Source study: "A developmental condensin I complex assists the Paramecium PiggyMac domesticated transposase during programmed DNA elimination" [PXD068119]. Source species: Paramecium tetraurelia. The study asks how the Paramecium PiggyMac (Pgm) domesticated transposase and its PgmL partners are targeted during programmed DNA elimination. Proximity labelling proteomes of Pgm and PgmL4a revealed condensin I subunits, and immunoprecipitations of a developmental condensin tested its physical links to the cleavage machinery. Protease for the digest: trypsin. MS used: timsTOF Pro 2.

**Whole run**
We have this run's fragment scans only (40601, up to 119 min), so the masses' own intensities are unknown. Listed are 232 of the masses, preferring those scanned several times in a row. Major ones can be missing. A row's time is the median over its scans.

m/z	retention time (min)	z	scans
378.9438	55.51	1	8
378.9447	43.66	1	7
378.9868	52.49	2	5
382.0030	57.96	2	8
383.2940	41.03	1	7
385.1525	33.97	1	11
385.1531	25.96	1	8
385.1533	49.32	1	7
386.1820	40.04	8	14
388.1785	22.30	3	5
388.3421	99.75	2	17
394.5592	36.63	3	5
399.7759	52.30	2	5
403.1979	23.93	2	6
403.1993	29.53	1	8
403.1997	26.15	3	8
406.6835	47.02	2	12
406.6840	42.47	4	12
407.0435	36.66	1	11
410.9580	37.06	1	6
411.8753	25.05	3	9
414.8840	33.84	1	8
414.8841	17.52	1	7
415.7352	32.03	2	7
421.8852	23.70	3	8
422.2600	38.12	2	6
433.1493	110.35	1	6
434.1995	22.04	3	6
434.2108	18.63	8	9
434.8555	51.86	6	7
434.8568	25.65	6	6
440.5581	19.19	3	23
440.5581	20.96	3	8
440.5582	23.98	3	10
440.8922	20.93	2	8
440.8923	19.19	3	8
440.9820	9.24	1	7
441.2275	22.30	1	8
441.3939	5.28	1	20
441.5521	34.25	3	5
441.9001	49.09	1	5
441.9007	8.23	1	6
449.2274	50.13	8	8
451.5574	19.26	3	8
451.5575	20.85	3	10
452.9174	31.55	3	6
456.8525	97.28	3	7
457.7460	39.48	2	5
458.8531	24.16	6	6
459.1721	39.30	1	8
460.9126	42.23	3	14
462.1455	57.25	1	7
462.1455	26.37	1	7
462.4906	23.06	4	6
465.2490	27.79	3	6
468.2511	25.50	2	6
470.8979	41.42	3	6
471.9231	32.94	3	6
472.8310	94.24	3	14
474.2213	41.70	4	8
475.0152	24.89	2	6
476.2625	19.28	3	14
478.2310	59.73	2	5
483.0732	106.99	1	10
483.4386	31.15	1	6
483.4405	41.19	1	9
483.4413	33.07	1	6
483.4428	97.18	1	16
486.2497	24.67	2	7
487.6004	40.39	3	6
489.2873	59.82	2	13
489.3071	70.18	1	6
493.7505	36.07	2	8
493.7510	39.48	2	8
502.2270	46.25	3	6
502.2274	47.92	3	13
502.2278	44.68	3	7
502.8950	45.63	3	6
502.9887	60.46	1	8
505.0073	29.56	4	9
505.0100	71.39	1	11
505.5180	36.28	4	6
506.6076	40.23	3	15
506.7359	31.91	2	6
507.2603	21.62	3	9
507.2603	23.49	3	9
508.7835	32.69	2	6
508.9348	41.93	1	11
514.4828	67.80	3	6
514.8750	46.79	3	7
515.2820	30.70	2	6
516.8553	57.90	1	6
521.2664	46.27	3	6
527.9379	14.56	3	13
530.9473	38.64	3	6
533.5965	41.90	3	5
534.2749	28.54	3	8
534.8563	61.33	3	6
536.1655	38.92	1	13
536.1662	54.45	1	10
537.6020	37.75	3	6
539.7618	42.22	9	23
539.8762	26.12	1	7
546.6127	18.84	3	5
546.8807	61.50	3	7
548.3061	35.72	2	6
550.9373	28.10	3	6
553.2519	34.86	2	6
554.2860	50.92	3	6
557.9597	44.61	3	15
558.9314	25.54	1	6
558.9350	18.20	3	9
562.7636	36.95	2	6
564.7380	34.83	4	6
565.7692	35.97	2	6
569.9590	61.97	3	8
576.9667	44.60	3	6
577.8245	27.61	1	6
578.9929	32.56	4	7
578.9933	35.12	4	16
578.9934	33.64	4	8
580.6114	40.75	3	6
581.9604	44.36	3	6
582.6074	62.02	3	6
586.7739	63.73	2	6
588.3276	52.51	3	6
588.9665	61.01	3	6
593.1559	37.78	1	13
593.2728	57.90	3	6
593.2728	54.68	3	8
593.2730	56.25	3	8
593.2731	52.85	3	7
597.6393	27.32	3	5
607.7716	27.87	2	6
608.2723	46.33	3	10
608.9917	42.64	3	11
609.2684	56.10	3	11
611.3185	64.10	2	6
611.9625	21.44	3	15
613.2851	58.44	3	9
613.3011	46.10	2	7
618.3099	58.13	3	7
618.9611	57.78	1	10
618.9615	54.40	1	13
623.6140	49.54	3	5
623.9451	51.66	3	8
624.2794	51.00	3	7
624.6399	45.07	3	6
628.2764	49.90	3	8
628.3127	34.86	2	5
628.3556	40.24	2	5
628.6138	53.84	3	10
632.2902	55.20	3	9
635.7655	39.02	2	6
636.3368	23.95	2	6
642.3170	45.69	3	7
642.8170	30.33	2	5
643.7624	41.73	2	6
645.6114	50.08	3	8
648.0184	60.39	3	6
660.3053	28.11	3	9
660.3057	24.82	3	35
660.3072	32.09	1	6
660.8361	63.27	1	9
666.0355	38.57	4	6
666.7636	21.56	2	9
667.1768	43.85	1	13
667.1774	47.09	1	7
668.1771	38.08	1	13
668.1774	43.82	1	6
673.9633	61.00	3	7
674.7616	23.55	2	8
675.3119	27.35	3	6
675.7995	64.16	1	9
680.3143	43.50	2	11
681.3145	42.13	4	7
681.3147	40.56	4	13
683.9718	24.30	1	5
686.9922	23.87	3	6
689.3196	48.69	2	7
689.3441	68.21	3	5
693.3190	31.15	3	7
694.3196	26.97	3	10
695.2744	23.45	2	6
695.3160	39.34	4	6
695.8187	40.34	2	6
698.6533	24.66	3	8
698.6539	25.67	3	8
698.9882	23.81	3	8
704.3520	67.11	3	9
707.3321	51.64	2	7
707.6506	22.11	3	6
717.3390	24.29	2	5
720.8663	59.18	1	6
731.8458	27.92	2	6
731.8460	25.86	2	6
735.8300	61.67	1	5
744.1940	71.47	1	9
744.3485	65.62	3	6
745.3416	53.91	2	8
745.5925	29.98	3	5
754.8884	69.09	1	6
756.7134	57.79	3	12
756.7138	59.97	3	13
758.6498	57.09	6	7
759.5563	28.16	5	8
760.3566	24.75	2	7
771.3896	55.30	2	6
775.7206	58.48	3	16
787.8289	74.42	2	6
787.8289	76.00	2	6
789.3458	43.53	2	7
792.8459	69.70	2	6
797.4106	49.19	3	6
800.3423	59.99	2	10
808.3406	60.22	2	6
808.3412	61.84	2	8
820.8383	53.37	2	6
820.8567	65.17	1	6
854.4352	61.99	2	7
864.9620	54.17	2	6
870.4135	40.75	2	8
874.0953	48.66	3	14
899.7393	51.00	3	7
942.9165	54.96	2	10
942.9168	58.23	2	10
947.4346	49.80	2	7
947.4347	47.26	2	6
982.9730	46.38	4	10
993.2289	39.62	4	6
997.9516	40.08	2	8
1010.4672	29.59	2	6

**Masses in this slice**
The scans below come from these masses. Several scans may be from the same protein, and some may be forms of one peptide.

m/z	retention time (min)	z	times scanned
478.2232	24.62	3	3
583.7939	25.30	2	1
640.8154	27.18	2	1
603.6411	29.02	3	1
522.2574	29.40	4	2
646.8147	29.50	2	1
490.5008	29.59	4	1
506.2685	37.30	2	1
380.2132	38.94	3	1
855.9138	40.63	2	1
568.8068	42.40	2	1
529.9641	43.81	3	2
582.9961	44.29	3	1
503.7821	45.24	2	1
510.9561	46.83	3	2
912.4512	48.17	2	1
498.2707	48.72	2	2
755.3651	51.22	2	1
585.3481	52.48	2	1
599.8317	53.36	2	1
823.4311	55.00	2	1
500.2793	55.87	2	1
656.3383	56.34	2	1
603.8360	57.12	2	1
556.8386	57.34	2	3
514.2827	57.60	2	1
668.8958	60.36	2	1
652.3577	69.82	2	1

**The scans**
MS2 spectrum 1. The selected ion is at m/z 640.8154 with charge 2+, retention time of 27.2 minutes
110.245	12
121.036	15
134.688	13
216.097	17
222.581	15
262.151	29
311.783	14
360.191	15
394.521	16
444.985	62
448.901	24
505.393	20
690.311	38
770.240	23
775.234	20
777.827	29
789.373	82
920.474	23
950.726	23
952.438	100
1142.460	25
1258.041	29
Best candidate: NTLYVANAGDSR [probable, 90%]
Annotated peaks: 952.438 (y(9)); 789.373 (y(8)); 690.311 (y(7)); 262.151 (y(2)); 216.097 (b(2))

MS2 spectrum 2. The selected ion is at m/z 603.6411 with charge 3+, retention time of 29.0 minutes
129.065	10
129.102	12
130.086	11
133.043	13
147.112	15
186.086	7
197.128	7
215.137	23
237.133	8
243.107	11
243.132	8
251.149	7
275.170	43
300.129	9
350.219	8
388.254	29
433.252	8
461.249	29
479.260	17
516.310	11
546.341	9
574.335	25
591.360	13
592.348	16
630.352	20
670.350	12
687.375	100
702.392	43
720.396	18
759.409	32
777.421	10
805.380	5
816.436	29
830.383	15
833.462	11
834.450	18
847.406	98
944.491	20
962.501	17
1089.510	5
Best candidate: EIVHIQGGQC(cam)GNQIGAK [confident, 99%]
Annotated peaks: 687.375 (y(7)); 847.406 (y(8)); 702.392 (b(6)-H2O); 275.170 (y(3)); 759.409 (b(7)-H2O); 461.249 (b(4)-H2O); 816.436 (b(8)-H2O); 388.254 (y(4)); 574.335 (b(5)-H2O); 215.137 (a(2)); 944.491 (b(9)-H2O); 630.352 (y(6)); 720.396 (b(6)); 834.450 (b(8)); 962.501 (b(9)); 479.260 (b(4)); 592.348 (b(5)); 147.112 (y(1)); 830.383 (y(8)-NH3); 133.043 (imm. C(cam)); 129.102 (y(1)-H2O); 670.350 (y(7)-NH3); 516.310 (y(5)); 243.107 (int. NQ); 130.086 (y(1)-NH3); 129.065 (int. GA); 777.421 (b(7)); 300.129 (int. GNQ); 237.133 (int. VH); 243.132 (b(2)); 350.219 (int. IVH); 251.149 (int. HI); 186.086 (int. QG); 1089.510 (y(11))

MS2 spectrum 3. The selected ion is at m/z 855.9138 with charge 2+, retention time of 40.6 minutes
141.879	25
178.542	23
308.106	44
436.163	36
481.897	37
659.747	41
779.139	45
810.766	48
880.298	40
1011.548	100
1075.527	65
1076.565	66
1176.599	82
Best candidate: FC(cam)QVTPQQM(ox)DLVTK [probable, 90%]
Annotated peaks: 1011.548 (y(9)-CH4SO); 1176.599 (y(10)); 1075.527 (y(9)); 308.106 (b(2)); 436.163 (b(3))

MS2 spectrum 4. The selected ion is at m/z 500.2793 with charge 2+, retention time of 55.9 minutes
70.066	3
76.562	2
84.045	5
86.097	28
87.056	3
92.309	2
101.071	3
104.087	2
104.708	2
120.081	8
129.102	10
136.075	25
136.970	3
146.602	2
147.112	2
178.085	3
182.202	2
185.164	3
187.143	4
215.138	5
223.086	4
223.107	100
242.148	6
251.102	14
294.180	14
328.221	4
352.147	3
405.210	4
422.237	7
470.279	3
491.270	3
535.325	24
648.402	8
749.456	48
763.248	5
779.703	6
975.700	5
Best candidate: SYTLLQFK [confident, 99%]
Annotated peaks: 223.107 (a(2)); 749.456 (y(6)); 86.097 (imm. L/I); 136.075 (imm. Y); 535.325 (y(4)); 251.102 (b(2)); 294.180 (y(2)); 129.102 (y(1)-H2O); 120.081 (imm. F); 648.402 (y(5)); 422.237 (y(3)); 242.148 (int. LQ); 215.138 (int. TL); 84.045 (imm. Q-NH3); 405.210 (y(3)-NH3); 187.143 (int. TL-CO); 328.221 (int. TLL); 491.270 (prec-H2O^2); 352.147 (b(3)); 101.071 (imm. Q); 147.112 (y(1))

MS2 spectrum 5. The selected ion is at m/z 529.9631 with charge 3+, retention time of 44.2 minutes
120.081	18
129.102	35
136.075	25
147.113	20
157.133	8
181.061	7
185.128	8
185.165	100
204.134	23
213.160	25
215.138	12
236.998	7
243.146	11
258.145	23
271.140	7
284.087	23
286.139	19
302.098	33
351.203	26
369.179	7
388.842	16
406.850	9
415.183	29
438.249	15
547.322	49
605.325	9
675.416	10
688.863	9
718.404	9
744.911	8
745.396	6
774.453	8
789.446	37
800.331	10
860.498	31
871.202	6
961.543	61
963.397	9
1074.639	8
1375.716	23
Best candidate: VLED(cam)LTGQKPVFGK [possible, 40%]; VLE(cam)DLTGQKPVFGK [unlikely, 35%]; something else [unlikely, 25%]
The peaks do not settle the modification site.
Annotated peaks under the best match: 185.165 (a(2)); 961.543 (y(9)); 547.322 (y(5)); 129.102 (y(1)-H2O); 302.098 (int. ED(cam)); 860.498 (y(8)); 415.183 (int. LED(cam)); 351.203 (y(3)); 213.160 (b(2)); 258.145 (int. D(cam)L-CO); 204.134 (y(2)); 284.087 (int. ED(cam)-H2O); 1375.716 (y(12)); 147.113 (y(1)); 286.139 (int. D(cam)L); 120.081 (imm. F); 215.138 (int. LT); 675.416 (y(6)); 744.911 (y(13)^2); 1074.639 (y(10))

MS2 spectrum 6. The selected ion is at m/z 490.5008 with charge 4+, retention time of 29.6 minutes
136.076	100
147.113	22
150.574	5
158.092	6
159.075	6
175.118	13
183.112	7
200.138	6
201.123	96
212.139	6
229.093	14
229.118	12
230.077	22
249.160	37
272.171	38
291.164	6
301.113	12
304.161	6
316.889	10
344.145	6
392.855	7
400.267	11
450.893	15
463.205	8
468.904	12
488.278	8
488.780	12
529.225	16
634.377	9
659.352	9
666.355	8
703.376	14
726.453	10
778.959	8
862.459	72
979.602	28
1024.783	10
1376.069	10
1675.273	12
Best candidate: DLDNALNNNIGNGPHKPR [confident, 99%]
Annotated peaks: 201.123 (a(2)); 862.459 (y(8)); 272.171 (y(2)); 230.077 (int. DN); 529.225 (b(5)); 229.093 (int. NN); 175.118 (y(1)); 229.118 (b(2)); 301.113 (int. DNA); 400.267 (y(3)); 634.377 (y(5)); 488.278 (y(9)^2); 344.145 (b(3)); 158.092 (y(1)-NH3)

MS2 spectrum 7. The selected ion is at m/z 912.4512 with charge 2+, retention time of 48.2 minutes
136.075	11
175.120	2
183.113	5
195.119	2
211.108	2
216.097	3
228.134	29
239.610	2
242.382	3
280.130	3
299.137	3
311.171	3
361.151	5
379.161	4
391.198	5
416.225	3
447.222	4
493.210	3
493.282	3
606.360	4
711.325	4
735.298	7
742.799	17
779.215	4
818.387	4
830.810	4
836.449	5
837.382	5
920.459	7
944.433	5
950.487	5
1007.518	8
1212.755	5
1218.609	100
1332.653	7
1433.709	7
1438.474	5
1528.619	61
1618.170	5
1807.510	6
Best candidate: LNYTNPNGNTEIQFAK [confident, 99%]
Annotated peaks: 1218.609 (y(11)); 228.134 (b(2)); 136.075 (imm. Y); 1007.518 (y(9)); 1433.709 (y(13)); 1332.653 (y(12)); 950.487 (y(8)); 361.151 (int. NYT-H2O); 391.198 (b(3)); 836.449 (y(7)); 379.161 (int. NYT); 606.360 (y(5)); 493.282 (y(4)); 216.097 (int. TN); 211.108 (b(2)-NH3)

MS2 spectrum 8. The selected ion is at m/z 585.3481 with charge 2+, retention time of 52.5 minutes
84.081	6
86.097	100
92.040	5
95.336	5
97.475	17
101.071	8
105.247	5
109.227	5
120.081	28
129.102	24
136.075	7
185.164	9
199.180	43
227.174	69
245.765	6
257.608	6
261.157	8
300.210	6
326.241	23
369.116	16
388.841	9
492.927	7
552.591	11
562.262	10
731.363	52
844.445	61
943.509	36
Best candidate: ILVLGLD(cam)NAGK [unlikely, 35%]; something else [likely, 65%]
Annotated peaks: 86.097 (imm. L/I); 227.174 (b(2)); 844.445 (y(8)); 731.363 (y(7)); 199.180 (a(2)); 943.509 (y(9)); 129.102 (y(1)-H2O); 326.241 (b(3)); 84.081 (imm. K-NH3)

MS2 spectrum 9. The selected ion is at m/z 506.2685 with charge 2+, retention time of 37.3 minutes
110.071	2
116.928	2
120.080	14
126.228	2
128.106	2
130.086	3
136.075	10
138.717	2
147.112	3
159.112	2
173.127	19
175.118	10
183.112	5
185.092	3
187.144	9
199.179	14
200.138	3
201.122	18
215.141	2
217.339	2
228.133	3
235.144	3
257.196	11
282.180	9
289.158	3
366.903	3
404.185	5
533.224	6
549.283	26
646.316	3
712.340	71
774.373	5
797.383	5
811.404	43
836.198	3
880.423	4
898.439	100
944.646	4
Best candidate: ISVYC(cam)TIR [confident, 99%]
Annotated peaks: 898.439 (y(7)); 712.340 (y(5)); 811.404 (y(6)); 549.283 (y(4)); 173.127 (a(2)); 201.122 (b(2)); 136.075 (imm. Y); 175.118 (y(1)); 282.180 (b(3)-H2O); 183.112 (b(2)-H2O); 880.423 (y(7)-H2O)

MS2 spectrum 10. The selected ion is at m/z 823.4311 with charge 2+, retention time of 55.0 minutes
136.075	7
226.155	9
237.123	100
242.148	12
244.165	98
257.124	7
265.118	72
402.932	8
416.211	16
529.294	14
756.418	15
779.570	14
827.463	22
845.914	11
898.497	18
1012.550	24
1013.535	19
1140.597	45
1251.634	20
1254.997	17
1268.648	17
Best candidate: TYLQQNAANLLGDPK [confident, 99%]
Annotated peaks: 237.123 (a(2)); 244.165 (y(2)); 265.118 (b(2)); 1140.597 (y(11)); 1012.550 (y(10)); 827.463 (y(8)); 1251.634 (y(12)-NH3); 898.497 (y(9)); 1268.648 (y(12)); 416.211 (y(4)); 756.418 (y(7)); 529.294 (y(5)); 242.148 (int. LQ); 226.155 (y(2)-H2O); 136.075 (imm. Y); 257.124 (int. QQ)

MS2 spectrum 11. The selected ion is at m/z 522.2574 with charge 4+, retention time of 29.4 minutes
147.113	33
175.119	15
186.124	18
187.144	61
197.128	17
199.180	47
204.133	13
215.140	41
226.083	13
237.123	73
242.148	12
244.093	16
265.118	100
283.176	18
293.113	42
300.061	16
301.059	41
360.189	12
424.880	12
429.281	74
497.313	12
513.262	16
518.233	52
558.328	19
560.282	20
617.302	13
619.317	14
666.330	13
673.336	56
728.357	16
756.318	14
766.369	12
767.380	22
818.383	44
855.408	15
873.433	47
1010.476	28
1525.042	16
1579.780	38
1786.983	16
Best candidate: ITYENEVNLHEADEPGKK [probable, 90%]
Annotated peaks: 429.281 (y(4)); 187.144 (a(2)); 873.433 (y(8)); 215.140 (b(2)); 1579.780 (y(14)); 147.113 (y(1)); 1010.476 (y(9)); 558.328 (y(5)); 283.176 (int. PGK); 197.128 (b(2)-H2O); 855.408 (y(8)-H2O); 619.317 (y(11)^2); 360.189 (b(3)-H2O)

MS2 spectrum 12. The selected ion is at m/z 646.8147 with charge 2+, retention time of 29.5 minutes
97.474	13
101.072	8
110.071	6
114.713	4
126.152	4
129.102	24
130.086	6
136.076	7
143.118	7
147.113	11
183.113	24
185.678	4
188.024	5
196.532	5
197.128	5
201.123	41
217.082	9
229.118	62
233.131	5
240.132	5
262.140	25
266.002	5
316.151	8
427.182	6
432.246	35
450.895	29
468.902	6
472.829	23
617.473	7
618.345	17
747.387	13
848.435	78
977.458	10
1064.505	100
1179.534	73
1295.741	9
Best candidate: IDSETESVGIDK [confident, 99%]
Annotated peaks: 1064.505 (y(10)); 848.435 (y(8)); 1179.534 (y(11)); 229.118 (b(2)); 201.123 (a(2)); 432.246 (y(4)); 262.140 (y(2)); 129.102 (y(1)-H2O); 618.345 (y(6)); 747.387 (y(7)); 147.113 (y(1)); 217.082 (int. SE); 316.151 (b(3)); 427.182 (b(4)-H2O); 130.086 (y(1)-NH3)

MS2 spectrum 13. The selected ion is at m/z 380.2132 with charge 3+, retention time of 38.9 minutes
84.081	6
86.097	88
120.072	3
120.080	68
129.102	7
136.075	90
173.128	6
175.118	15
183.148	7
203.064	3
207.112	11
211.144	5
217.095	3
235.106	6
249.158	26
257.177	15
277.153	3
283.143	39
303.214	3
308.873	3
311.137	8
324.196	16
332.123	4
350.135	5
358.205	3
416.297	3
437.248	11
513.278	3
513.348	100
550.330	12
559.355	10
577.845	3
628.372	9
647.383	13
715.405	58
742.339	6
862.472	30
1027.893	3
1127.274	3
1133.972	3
Best candidate: IYFSDPIKR [confident, 99%]
Annotated peaks: 513.348 (y(4)); 136.075 (imm. Y); 86.097 (imm. L/I); 120.080 (imm. F); 715.405 (y(6)); 283.143 (int. YF-CO); 862.472 (y(7)); 249.158 (a(2)); 175.118 (y(1)); 257.177 (y(4)^2); 207.112 (int. FS-CO); 628.372 (y(5)); 311.137 (int. YF); 183.148 (int. PI-CO); 235.106 (int. FS); 84.081 (imm. K-NH3); 350.135 (int. FSD); 211.144 (int. PI); 332.123 (int. FSD-H2O); 303.214 (y(2)); 513.278 (y(8)^2); 277.153 (b(2)); 358.205 (y(6)^2); 416.297 (y(3)); 203.064 (int. SD); 217.095 (int. FS-H2O)

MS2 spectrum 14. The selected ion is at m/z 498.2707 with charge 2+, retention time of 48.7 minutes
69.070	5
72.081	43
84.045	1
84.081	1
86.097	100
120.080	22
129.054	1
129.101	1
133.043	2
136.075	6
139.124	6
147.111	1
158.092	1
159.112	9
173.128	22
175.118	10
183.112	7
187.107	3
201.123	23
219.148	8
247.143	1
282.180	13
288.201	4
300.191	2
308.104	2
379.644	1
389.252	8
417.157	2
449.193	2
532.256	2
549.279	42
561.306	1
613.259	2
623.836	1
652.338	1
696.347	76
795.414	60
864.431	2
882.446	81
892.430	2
Best candidate: ISVFC(cam)TIR [confident, 99%]
Annotated peaks: 86.097 (imm. L/I); 882.446 (y(7)); 696.347 (y(5)); 795.414 (y(6)); 72.081 (imm. V); 549.279 (y(4)); 201.123 (b(2)); 173.128 (a(2)); 120.080 (imm. F); 282.180 (b(3)-H2O); 175.118 (y(1)); 159.112 (int. SV-CO); 389.252 (y(3)); 219.148 (int. VF-CO); 183.112 (b(2)-H2O); 288.201 (y(2)); 187.107 (int. SV); 864.431 (y(7)-H2O); 300.191 (b(3)); 308.104 (int. FC(cam)); 133.043 (imm. C(cam)); 532.256 (y(4)-NH3); 247.143 (int. VF); 158.092 (y(1)-NH3)

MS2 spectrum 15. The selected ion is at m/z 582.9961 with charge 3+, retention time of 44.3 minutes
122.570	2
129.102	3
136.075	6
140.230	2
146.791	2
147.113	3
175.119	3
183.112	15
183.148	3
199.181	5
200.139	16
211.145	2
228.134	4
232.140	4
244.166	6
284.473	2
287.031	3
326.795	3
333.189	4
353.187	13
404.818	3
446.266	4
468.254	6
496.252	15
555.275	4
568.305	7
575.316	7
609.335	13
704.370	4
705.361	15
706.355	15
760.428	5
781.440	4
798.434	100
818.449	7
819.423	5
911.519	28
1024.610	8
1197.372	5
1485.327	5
Best candidate: QVITSGHIIPLEQSPK [probable, 90%]
Annotated peaks: 798.434 (y(7)); 911.519 (y(8)); 200.139 (a(2)); 705.361 (b(7)-H2O); 706.355 (b(7)-NH3); 353.187 (b(7)-H2O^2); 1024.610 (y(9)); 818.449 (b(8)-H2O); 568.305 (b(6)-H2O); 244.166 (y(2)); 760.428 (y(14)^2); 555.275 (int. PLEQS); 228.134 (b(2)); 183.148 (int. IP-CO); 129.102 (y(1)-H2O); 147.113 (y(1)); 211.145 (int. IP)

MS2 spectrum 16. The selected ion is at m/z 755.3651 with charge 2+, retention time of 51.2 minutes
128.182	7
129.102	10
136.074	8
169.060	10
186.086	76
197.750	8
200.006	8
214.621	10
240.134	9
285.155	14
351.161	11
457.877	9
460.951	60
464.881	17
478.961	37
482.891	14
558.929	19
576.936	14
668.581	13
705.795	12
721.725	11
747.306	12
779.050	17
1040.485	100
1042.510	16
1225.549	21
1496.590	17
Best candidate: GQVGQPLDYEEFK [probable, 90%]
Annotated peaks: 1040.485 (y(8)); 186.086 (b(2)); 285.155 (b(3)); 129.102 (y(1)-H2O); 169.060 (b(2)-NH3); 136.074 (imm. Y)

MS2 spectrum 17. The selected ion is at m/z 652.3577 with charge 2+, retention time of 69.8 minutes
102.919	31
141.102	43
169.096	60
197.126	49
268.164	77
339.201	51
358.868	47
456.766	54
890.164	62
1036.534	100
Best candidate: APVAVC(cam)EFLLGK [probable, 90%]
Annotated peaks: 1036.534 (y(9)); 268.164 (b(3)); 169.096 (b(2)); 339.201 (b(4)); 141.102 (a(2))

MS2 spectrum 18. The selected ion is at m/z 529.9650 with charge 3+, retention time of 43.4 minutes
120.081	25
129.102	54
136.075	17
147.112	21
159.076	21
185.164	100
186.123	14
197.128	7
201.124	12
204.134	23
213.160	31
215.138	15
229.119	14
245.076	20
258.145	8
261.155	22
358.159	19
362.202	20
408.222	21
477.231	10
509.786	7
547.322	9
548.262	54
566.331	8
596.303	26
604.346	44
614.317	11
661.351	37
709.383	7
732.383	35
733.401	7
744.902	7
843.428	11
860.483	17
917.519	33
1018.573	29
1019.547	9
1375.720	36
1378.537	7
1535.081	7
Best candidate: VLEDLTGQKPVFGK(cam) [unlikely, 15%]; VLEDLTGQK(cam)PVFGK [unlikely, 10%]; something else [likely, 75%]
The peaks do not settle the modification site.
Annotated peaks under the best match: 185.164 (a(2)); 604.346 (y(5)); 1375.720 (y(12)); 917.519 (y(8)); 213.160 (b(2)); 1018.573 (y(9)); 120.081 (imm. F); 204.134 (y(1)); 261.155 (y(2)); 408.222 (y(3)); 159.076 (int. TG); 245.076 (int. ED); 358.159 (int. LED); 215.138 (int. LT); 186.123 (y(1)-H2O); 229.119 (int. DL); 201.124 (int. DL-CO); 566.331 (y(10)^2); 744.902 (y(13)^2); 509.786 (y(9)^2); 197.128 (int. PV)

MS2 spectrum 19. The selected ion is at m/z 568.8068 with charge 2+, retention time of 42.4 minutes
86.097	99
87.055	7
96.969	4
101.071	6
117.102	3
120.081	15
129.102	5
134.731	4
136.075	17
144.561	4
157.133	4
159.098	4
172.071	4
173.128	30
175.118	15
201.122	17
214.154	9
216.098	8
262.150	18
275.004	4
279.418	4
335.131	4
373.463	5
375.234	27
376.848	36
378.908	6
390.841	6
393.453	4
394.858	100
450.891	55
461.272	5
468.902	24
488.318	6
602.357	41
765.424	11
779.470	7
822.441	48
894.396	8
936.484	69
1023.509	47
Best candidate: LSNGYNILSR [confident, 99%]
Annotated peaks: 86.097 (imm. L/I); 936.484 (y(8)); 822.441 (y(7)); 1023.509 (y(9)); 602.357 (y(5)); 173.128 (a(2)); 375.234 (y(3)); 262.150 (y(2)); 201.122 (b(2)); 136.075 (imm. Y); 175.118 (y(1)); 765.424 (y(6)); 87.055 (imm. N); 488.318 (y(4)); 172.071 (int. NG); 335.131 (int. NGY)

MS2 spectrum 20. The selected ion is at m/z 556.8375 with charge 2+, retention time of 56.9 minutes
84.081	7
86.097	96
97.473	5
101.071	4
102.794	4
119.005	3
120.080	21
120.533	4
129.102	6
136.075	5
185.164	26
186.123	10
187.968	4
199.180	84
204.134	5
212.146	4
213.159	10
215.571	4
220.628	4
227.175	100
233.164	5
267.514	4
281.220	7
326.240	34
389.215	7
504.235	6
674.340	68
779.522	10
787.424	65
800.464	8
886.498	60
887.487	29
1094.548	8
Best candidate: ILVLGLDNAGK [confident, 99%]
Annotated peaks: 227.175 (b(2)); 86.097 (imm. L/I); 199.180 (a(2)); 674.340 (y(7)); 787.424 (y(8)); 886.498 (y(9)); 326.240 (b(3)); 185.164 (int. LV-CO); 213.159 (int. LV); 186.123 (y(2)-H2O); 84.081 (imm. K-NH3); 389.215 (y(4)); 129.102 (y(1)-H2O); 504.235 (y(5)); 204.134 (y(2))

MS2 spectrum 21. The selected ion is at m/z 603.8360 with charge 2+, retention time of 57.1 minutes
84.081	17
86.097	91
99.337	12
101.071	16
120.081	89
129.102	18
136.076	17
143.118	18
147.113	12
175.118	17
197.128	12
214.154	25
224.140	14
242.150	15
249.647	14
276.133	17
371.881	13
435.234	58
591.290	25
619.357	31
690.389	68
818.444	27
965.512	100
Best candidate: QLFQAAIPYR [confident, 99%]
Annotated peaks: 965.512 (y(8)); 86.097 (imm. L/I); 120.081 (imm. F); 690.389 (y(6)); 435.234 (y(3)); 619.357 (y(5)); 818.444 (y(7)); 214.154 (a(2)); 175.118 (y(1)); 276.133 (int. FQ); 136.076 (imm. Y); 101.071 (a(1)); 242.150 (b(2)); 224.140 (b(2)-H2O)

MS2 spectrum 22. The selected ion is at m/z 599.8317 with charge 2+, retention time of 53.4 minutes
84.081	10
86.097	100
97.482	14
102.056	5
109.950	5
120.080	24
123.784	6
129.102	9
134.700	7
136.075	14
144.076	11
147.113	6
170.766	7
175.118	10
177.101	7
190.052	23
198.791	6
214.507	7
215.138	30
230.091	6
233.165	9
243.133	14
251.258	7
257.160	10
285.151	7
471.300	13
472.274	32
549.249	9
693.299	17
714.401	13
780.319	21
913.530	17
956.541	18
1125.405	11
Best candidate: IEEIELPVEK [probable, 90%]
Annotated peaks: 86.097 (imm. L/I); 472.274 (y(4)); 215.138 (a(2)); 956.541 (y(8)); 243.133 (b(2)); 714.401 (y(6)); 84.081 (imm. K-NH3); 129.102 (y(1)-H2O); 147.113 (y(1)); 102.056 (imm. E)

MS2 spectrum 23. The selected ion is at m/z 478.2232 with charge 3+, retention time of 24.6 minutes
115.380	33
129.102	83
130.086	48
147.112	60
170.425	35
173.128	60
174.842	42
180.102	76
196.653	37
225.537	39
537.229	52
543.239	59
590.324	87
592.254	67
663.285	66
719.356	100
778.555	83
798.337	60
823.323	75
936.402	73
Best candidate: LM(ox)VHIC(cam)AGESGDK [confident, 99%]
Annotated peaks: 129.102 (y(1)-H2O); 823.323 (y(8)); 936.402 (y(9)); 592.254 (y(6)); 663.285 (y(7)); 147.112 (y(1)); 537.229 (y(10)^2); 130.086 (y(1)-NH3)

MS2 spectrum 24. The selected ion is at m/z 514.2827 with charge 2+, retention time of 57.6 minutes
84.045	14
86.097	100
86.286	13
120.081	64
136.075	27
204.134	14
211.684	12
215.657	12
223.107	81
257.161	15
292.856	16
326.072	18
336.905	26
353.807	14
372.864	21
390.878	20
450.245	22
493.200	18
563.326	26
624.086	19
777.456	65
Best candidate: SYTLLQFR [possible, 55%]; something else [possible, 45%]
Annotated peaks: 86.097 (imm. L/I); 223.107 (a(2)); 777.456 (y(6)); 120.081 (imm. F); 136.075 (imm. Y); 563.326 (y(4)); 450.245 (y(3)); 84.045 (imm. Q-NH3)

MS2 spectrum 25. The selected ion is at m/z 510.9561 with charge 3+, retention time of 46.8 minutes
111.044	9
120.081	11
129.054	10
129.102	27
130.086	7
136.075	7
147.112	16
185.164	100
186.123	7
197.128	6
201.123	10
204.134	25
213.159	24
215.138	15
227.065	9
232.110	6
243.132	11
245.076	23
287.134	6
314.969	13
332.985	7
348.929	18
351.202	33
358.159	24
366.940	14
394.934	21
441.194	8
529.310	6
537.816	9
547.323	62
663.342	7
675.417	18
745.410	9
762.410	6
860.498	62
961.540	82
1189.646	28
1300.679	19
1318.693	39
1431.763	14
Best candidate: VLEDLTGQKPVFGK [confident, 99%]
Annotated peaks: 185.164 (a(2)); 961.540 (y(9)); 547.323 (y(5)); 860.498 (y(8)); 1318.693 (y(12)); 351.202 (y(3)); 1189.646 (y(11)); 129.102 (y(1)-H2O); 204.134 (y(2)); 213.159 (b(2)); 358.159 (int. LED); 245.076 (int. ED); 1300.679 (y(12)-H2O); 675.417 (y(6)); 147.112 (y(1)); 215.138 (int. LT); 120.081 (imm. F); 243.132 (int. LE); 227.065 (int. ED-H2O); 537.816 (y(10)^2); 186.123 (y(2)-H2O); 130.086 (y(1)-NH3); 197.128 (int. PV); 529.310 (y(10)-NH3^2); 287.134 (int. TGQ)

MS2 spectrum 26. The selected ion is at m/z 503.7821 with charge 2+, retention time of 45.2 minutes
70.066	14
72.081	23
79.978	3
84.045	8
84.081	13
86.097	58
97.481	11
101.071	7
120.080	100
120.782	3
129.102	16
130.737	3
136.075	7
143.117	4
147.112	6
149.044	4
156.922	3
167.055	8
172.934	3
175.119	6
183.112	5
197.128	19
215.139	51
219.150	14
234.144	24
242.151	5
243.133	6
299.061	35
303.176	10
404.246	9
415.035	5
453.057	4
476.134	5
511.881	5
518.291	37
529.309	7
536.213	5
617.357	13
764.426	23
Best candidate: ELFVNGISK [confident, 99%]
Annotated peaks: 120.080 (imm. F); 86.097 (imm. L/I); 215.139 (a(2)); 518.291 (y(5)); 234.144 (y(2)); 72.081 (imm. V); 764.426 (y(7)); 129.102 (y(1)-H2O); 84.081 (imm. K-NH3); 617.357 (y(6)); 404.246 (y(4)); 84.045 (imm. E-H2O); 243.133 (b(2)); 147.112 (y(1))

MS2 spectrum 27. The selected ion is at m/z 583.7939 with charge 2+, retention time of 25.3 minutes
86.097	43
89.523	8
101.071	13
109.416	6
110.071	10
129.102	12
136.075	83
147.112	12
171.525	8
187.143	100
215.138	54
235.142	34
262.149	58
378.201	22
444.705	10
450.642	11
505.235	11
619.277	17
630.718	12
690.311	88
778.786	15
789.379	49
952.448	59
Relative to scan 1, this peptide measures about 114.04 Da lighter. Recurring here: scan 1's y(2), y(7), y(8) and y(9).
Best candidate: TLYVANAGDSR [confident, 99%]
Annotated peaks: 187.143 (a(2)); 690.311 (y(7)); 136.075 (imm. Y); 952.448 (y(9)); 262.149 (y(2)); 215.138 (b(2)); 789.379 (y(8)); 86.097 (imm. L/I); 378.201 (b(3)); 619.277 (y(6)); 505.235 (y(5))

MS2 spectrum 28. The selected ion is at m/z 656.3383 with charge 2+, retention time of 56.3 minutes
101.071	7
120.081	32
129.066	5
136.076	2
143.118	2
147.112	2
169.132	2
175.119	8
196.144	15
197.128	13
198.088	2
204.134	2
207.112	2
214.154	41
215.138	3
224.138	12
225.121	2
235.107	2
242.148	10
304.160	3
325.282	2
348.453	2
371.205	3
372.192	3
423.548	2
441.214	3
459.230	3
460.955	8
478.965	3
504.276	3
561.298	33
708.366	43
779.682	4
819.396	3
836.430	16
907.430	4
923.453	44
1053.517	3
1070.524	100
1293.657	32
Best candidate: QIFSQFGSIER [confident, 99%]
Annotated peaks: 1070.524 (y(9)); 923.453 (y(8)); 708.366 (y(6)); 214.154 (a(2)); 561.298 (y(5)); 120.081 (imm. F); 836.430 (y(7)); 224.138 (b(2)-H2O); 242.148 (b(2)); 175.119 (y(1)); 101.071 (a(1)); 371.205 (b(3)-H2O); 304.160 (y(2)); 372.192 (b(3)-NH3); 504.276 (y(4)); 819.396 (y(7)-NH3); 207.112 (int. FS-CO); 225.121 (b(2)-NH3); 235.107 (int. FS)

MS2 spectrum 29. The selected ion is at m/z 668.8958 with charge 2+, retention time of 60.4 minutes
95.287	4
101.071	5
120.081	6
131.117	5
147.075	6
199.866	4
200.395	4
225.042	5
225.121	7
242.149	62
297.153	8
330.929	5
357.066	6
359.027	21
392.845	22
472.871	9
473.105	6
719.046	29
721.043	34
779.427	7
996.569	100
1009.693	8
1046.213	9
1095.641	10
Best candidate: LQVPVDQIISPK [possible, 60%]; something else [possible, 40%]
Annotated peaks: 996.569 (y(9)); 242.149 (b(2)); 1095.641 (y(10)); 225.121 (b(2)-NH3); 101.071 (imm. Q)

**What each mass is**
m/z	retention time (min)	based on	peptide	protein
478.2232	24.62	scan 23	LM(ox)VHIC(cam)AGESGDK	60S ribosomal protein L11 (A0CBU3)
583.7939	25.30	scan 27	TLYVANAGDSR	GSPATT00029903001 (or a close relative)
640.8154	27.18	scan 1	NTLYVANAGDSR	GSPATT00029903001 (or a close relative)
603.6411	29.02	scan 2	EIVHIQGGQC(cam)GNQIGAK	bPT2
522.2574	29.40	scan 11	ITYENEVNLHEADEPGKK	Uncharacterized protein (A0CEY1)
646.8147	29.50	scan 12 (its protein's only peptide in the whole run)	IDSETESVGIDK	Ammonium transporter AmtB-like domain-containing protein (A0BIN7) (rests on one peptide)
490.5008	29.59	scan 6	DLDNALNNNIGNGPHKPR	Chromo domain-containing protein (A0CWH9)
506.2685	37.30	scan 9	ISVYC(cam)TIR	a variant or close relative of 60S ribosomal protein L11 (A0CBU3)
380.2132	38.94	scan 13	IYFSDPIKR	RRM domain-containing protein (A0E4Y9)
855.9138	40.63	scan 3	FC(cam)QVTPQQM(ox)DLVTK	Uncharacterized protein (A0CEY1)
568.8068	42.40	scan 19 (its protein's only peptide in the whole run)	LSNGYNILSR	Chromosome undetermined scaffold_12, whole genome shotgun sequence (A0BPF5) (rests on one peptide)
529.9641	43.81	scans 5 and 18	VLED(cam)LTGQKPVFGK (only a guess)	60S ribosomal protein L11 (A0CBU3), if the peptide is right
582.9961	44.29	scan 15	QVITSGHIIPLEQSPK	RRM domain-containing protein (A0E4Y9)
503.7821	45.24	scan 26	ELFVNGISK	RRM domain-containing protein (A0E4Y9)
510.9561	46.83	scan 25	VLEDLTGQKPVFGK	60S ribosomal protein L11 (A0CBU3)
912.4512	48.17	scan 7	LNYTNPNGNTEIQFAK	Replication protein A subunit (A0CYN4)
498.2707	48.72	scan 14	ISVFC(cam)TIR	60S ribosomal protein L11 (A0CBU3)
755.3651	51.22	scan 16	GQVGQPLDYEEFK	Replication protein A subunit (A0CYN4)
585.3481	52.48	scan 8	ILVLGLD(cam)NAGK (only a guess)	Arl_B21 protein (Q3SD26), if the peptide is right
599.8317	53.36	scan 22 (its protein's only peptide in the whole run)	IEEIELPVEK	Protein arginine N-methyltransferase domain-containing protein (A0EBG4) (rests on one peptide)
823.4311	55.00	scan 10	TYLQQNAANLLGDPK	RRM domain-containing protein (A0E4Y9)
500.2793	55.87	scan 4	SYTLLQFK	RRM domain-containing protein (A0E4Y9)
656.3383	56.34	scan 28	QIFSQFGSIER	RRM domain-containing protein (A0E4Y9)
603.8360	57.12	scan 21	QLFQAAIPYR	Transmembrane protein (A0CE86)
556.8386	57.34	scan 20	ILVLGLDNAGK	Arl_B21 protein (Q3SD26)
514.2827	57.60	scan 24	SYTLLQFR (uncertain)	a variant or close relative of RRM domain-containing protein (A0E4Y9), if the peptide is right
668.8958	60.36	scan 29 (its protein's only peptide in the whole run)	LQVPVDQIISPK (uncertain)	J domain-containing protein (A0CT99), if the peptide is right (rests on one peptide)
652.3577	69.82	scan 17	APVAVC(cam)EFLLGK	Chromo domain-containing protein (A0CWH9)

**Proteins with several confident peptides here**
- Scans 1 and 27: 2 peptides of Protein phosphatase 2C 1 (GSPATT00029903001, P49444). These scans cover residues 136-147 of its 300 residues. Each could also come from a close relative.
- Scans 3 and 11: 2 peptides of Uncharacterized protein (GSPATT00037787001, A0CEY1). These scans cover residues 41-58 and 175-188 of its 316 residues.
- Scans 4, 10, 13, 15, 26 and 28: 6 peptides of RRM domain-containing protein (GSPATT00023532001, A0E4Y9). These scans cover residues 129-144, 153-161, 170-180, 223-231, 293-300 and 310-324 of its 599 residues. Scan 24 may belong here too.
- Scans 6 and 17: 2 peptides of Chromo domain-containing protein (GSPATT00001349001, A0CWH9). These scans cover residues 118-135 and 176-187 of its 197 residues.
- Scans 7 and 16: 2 peptides of Replication protein A subunit (GSPATT00011502001, A0CYN4). These scans cover residues 105-117 and 119-134 of its 632 residues.
- Scans 9, 14, 23 and 25: 4 peptides of 60S ribosomal protein L11 (GSPATT00037043001, A0CBU3) or of its close relatives. Scans 5 and 18 may belong here too.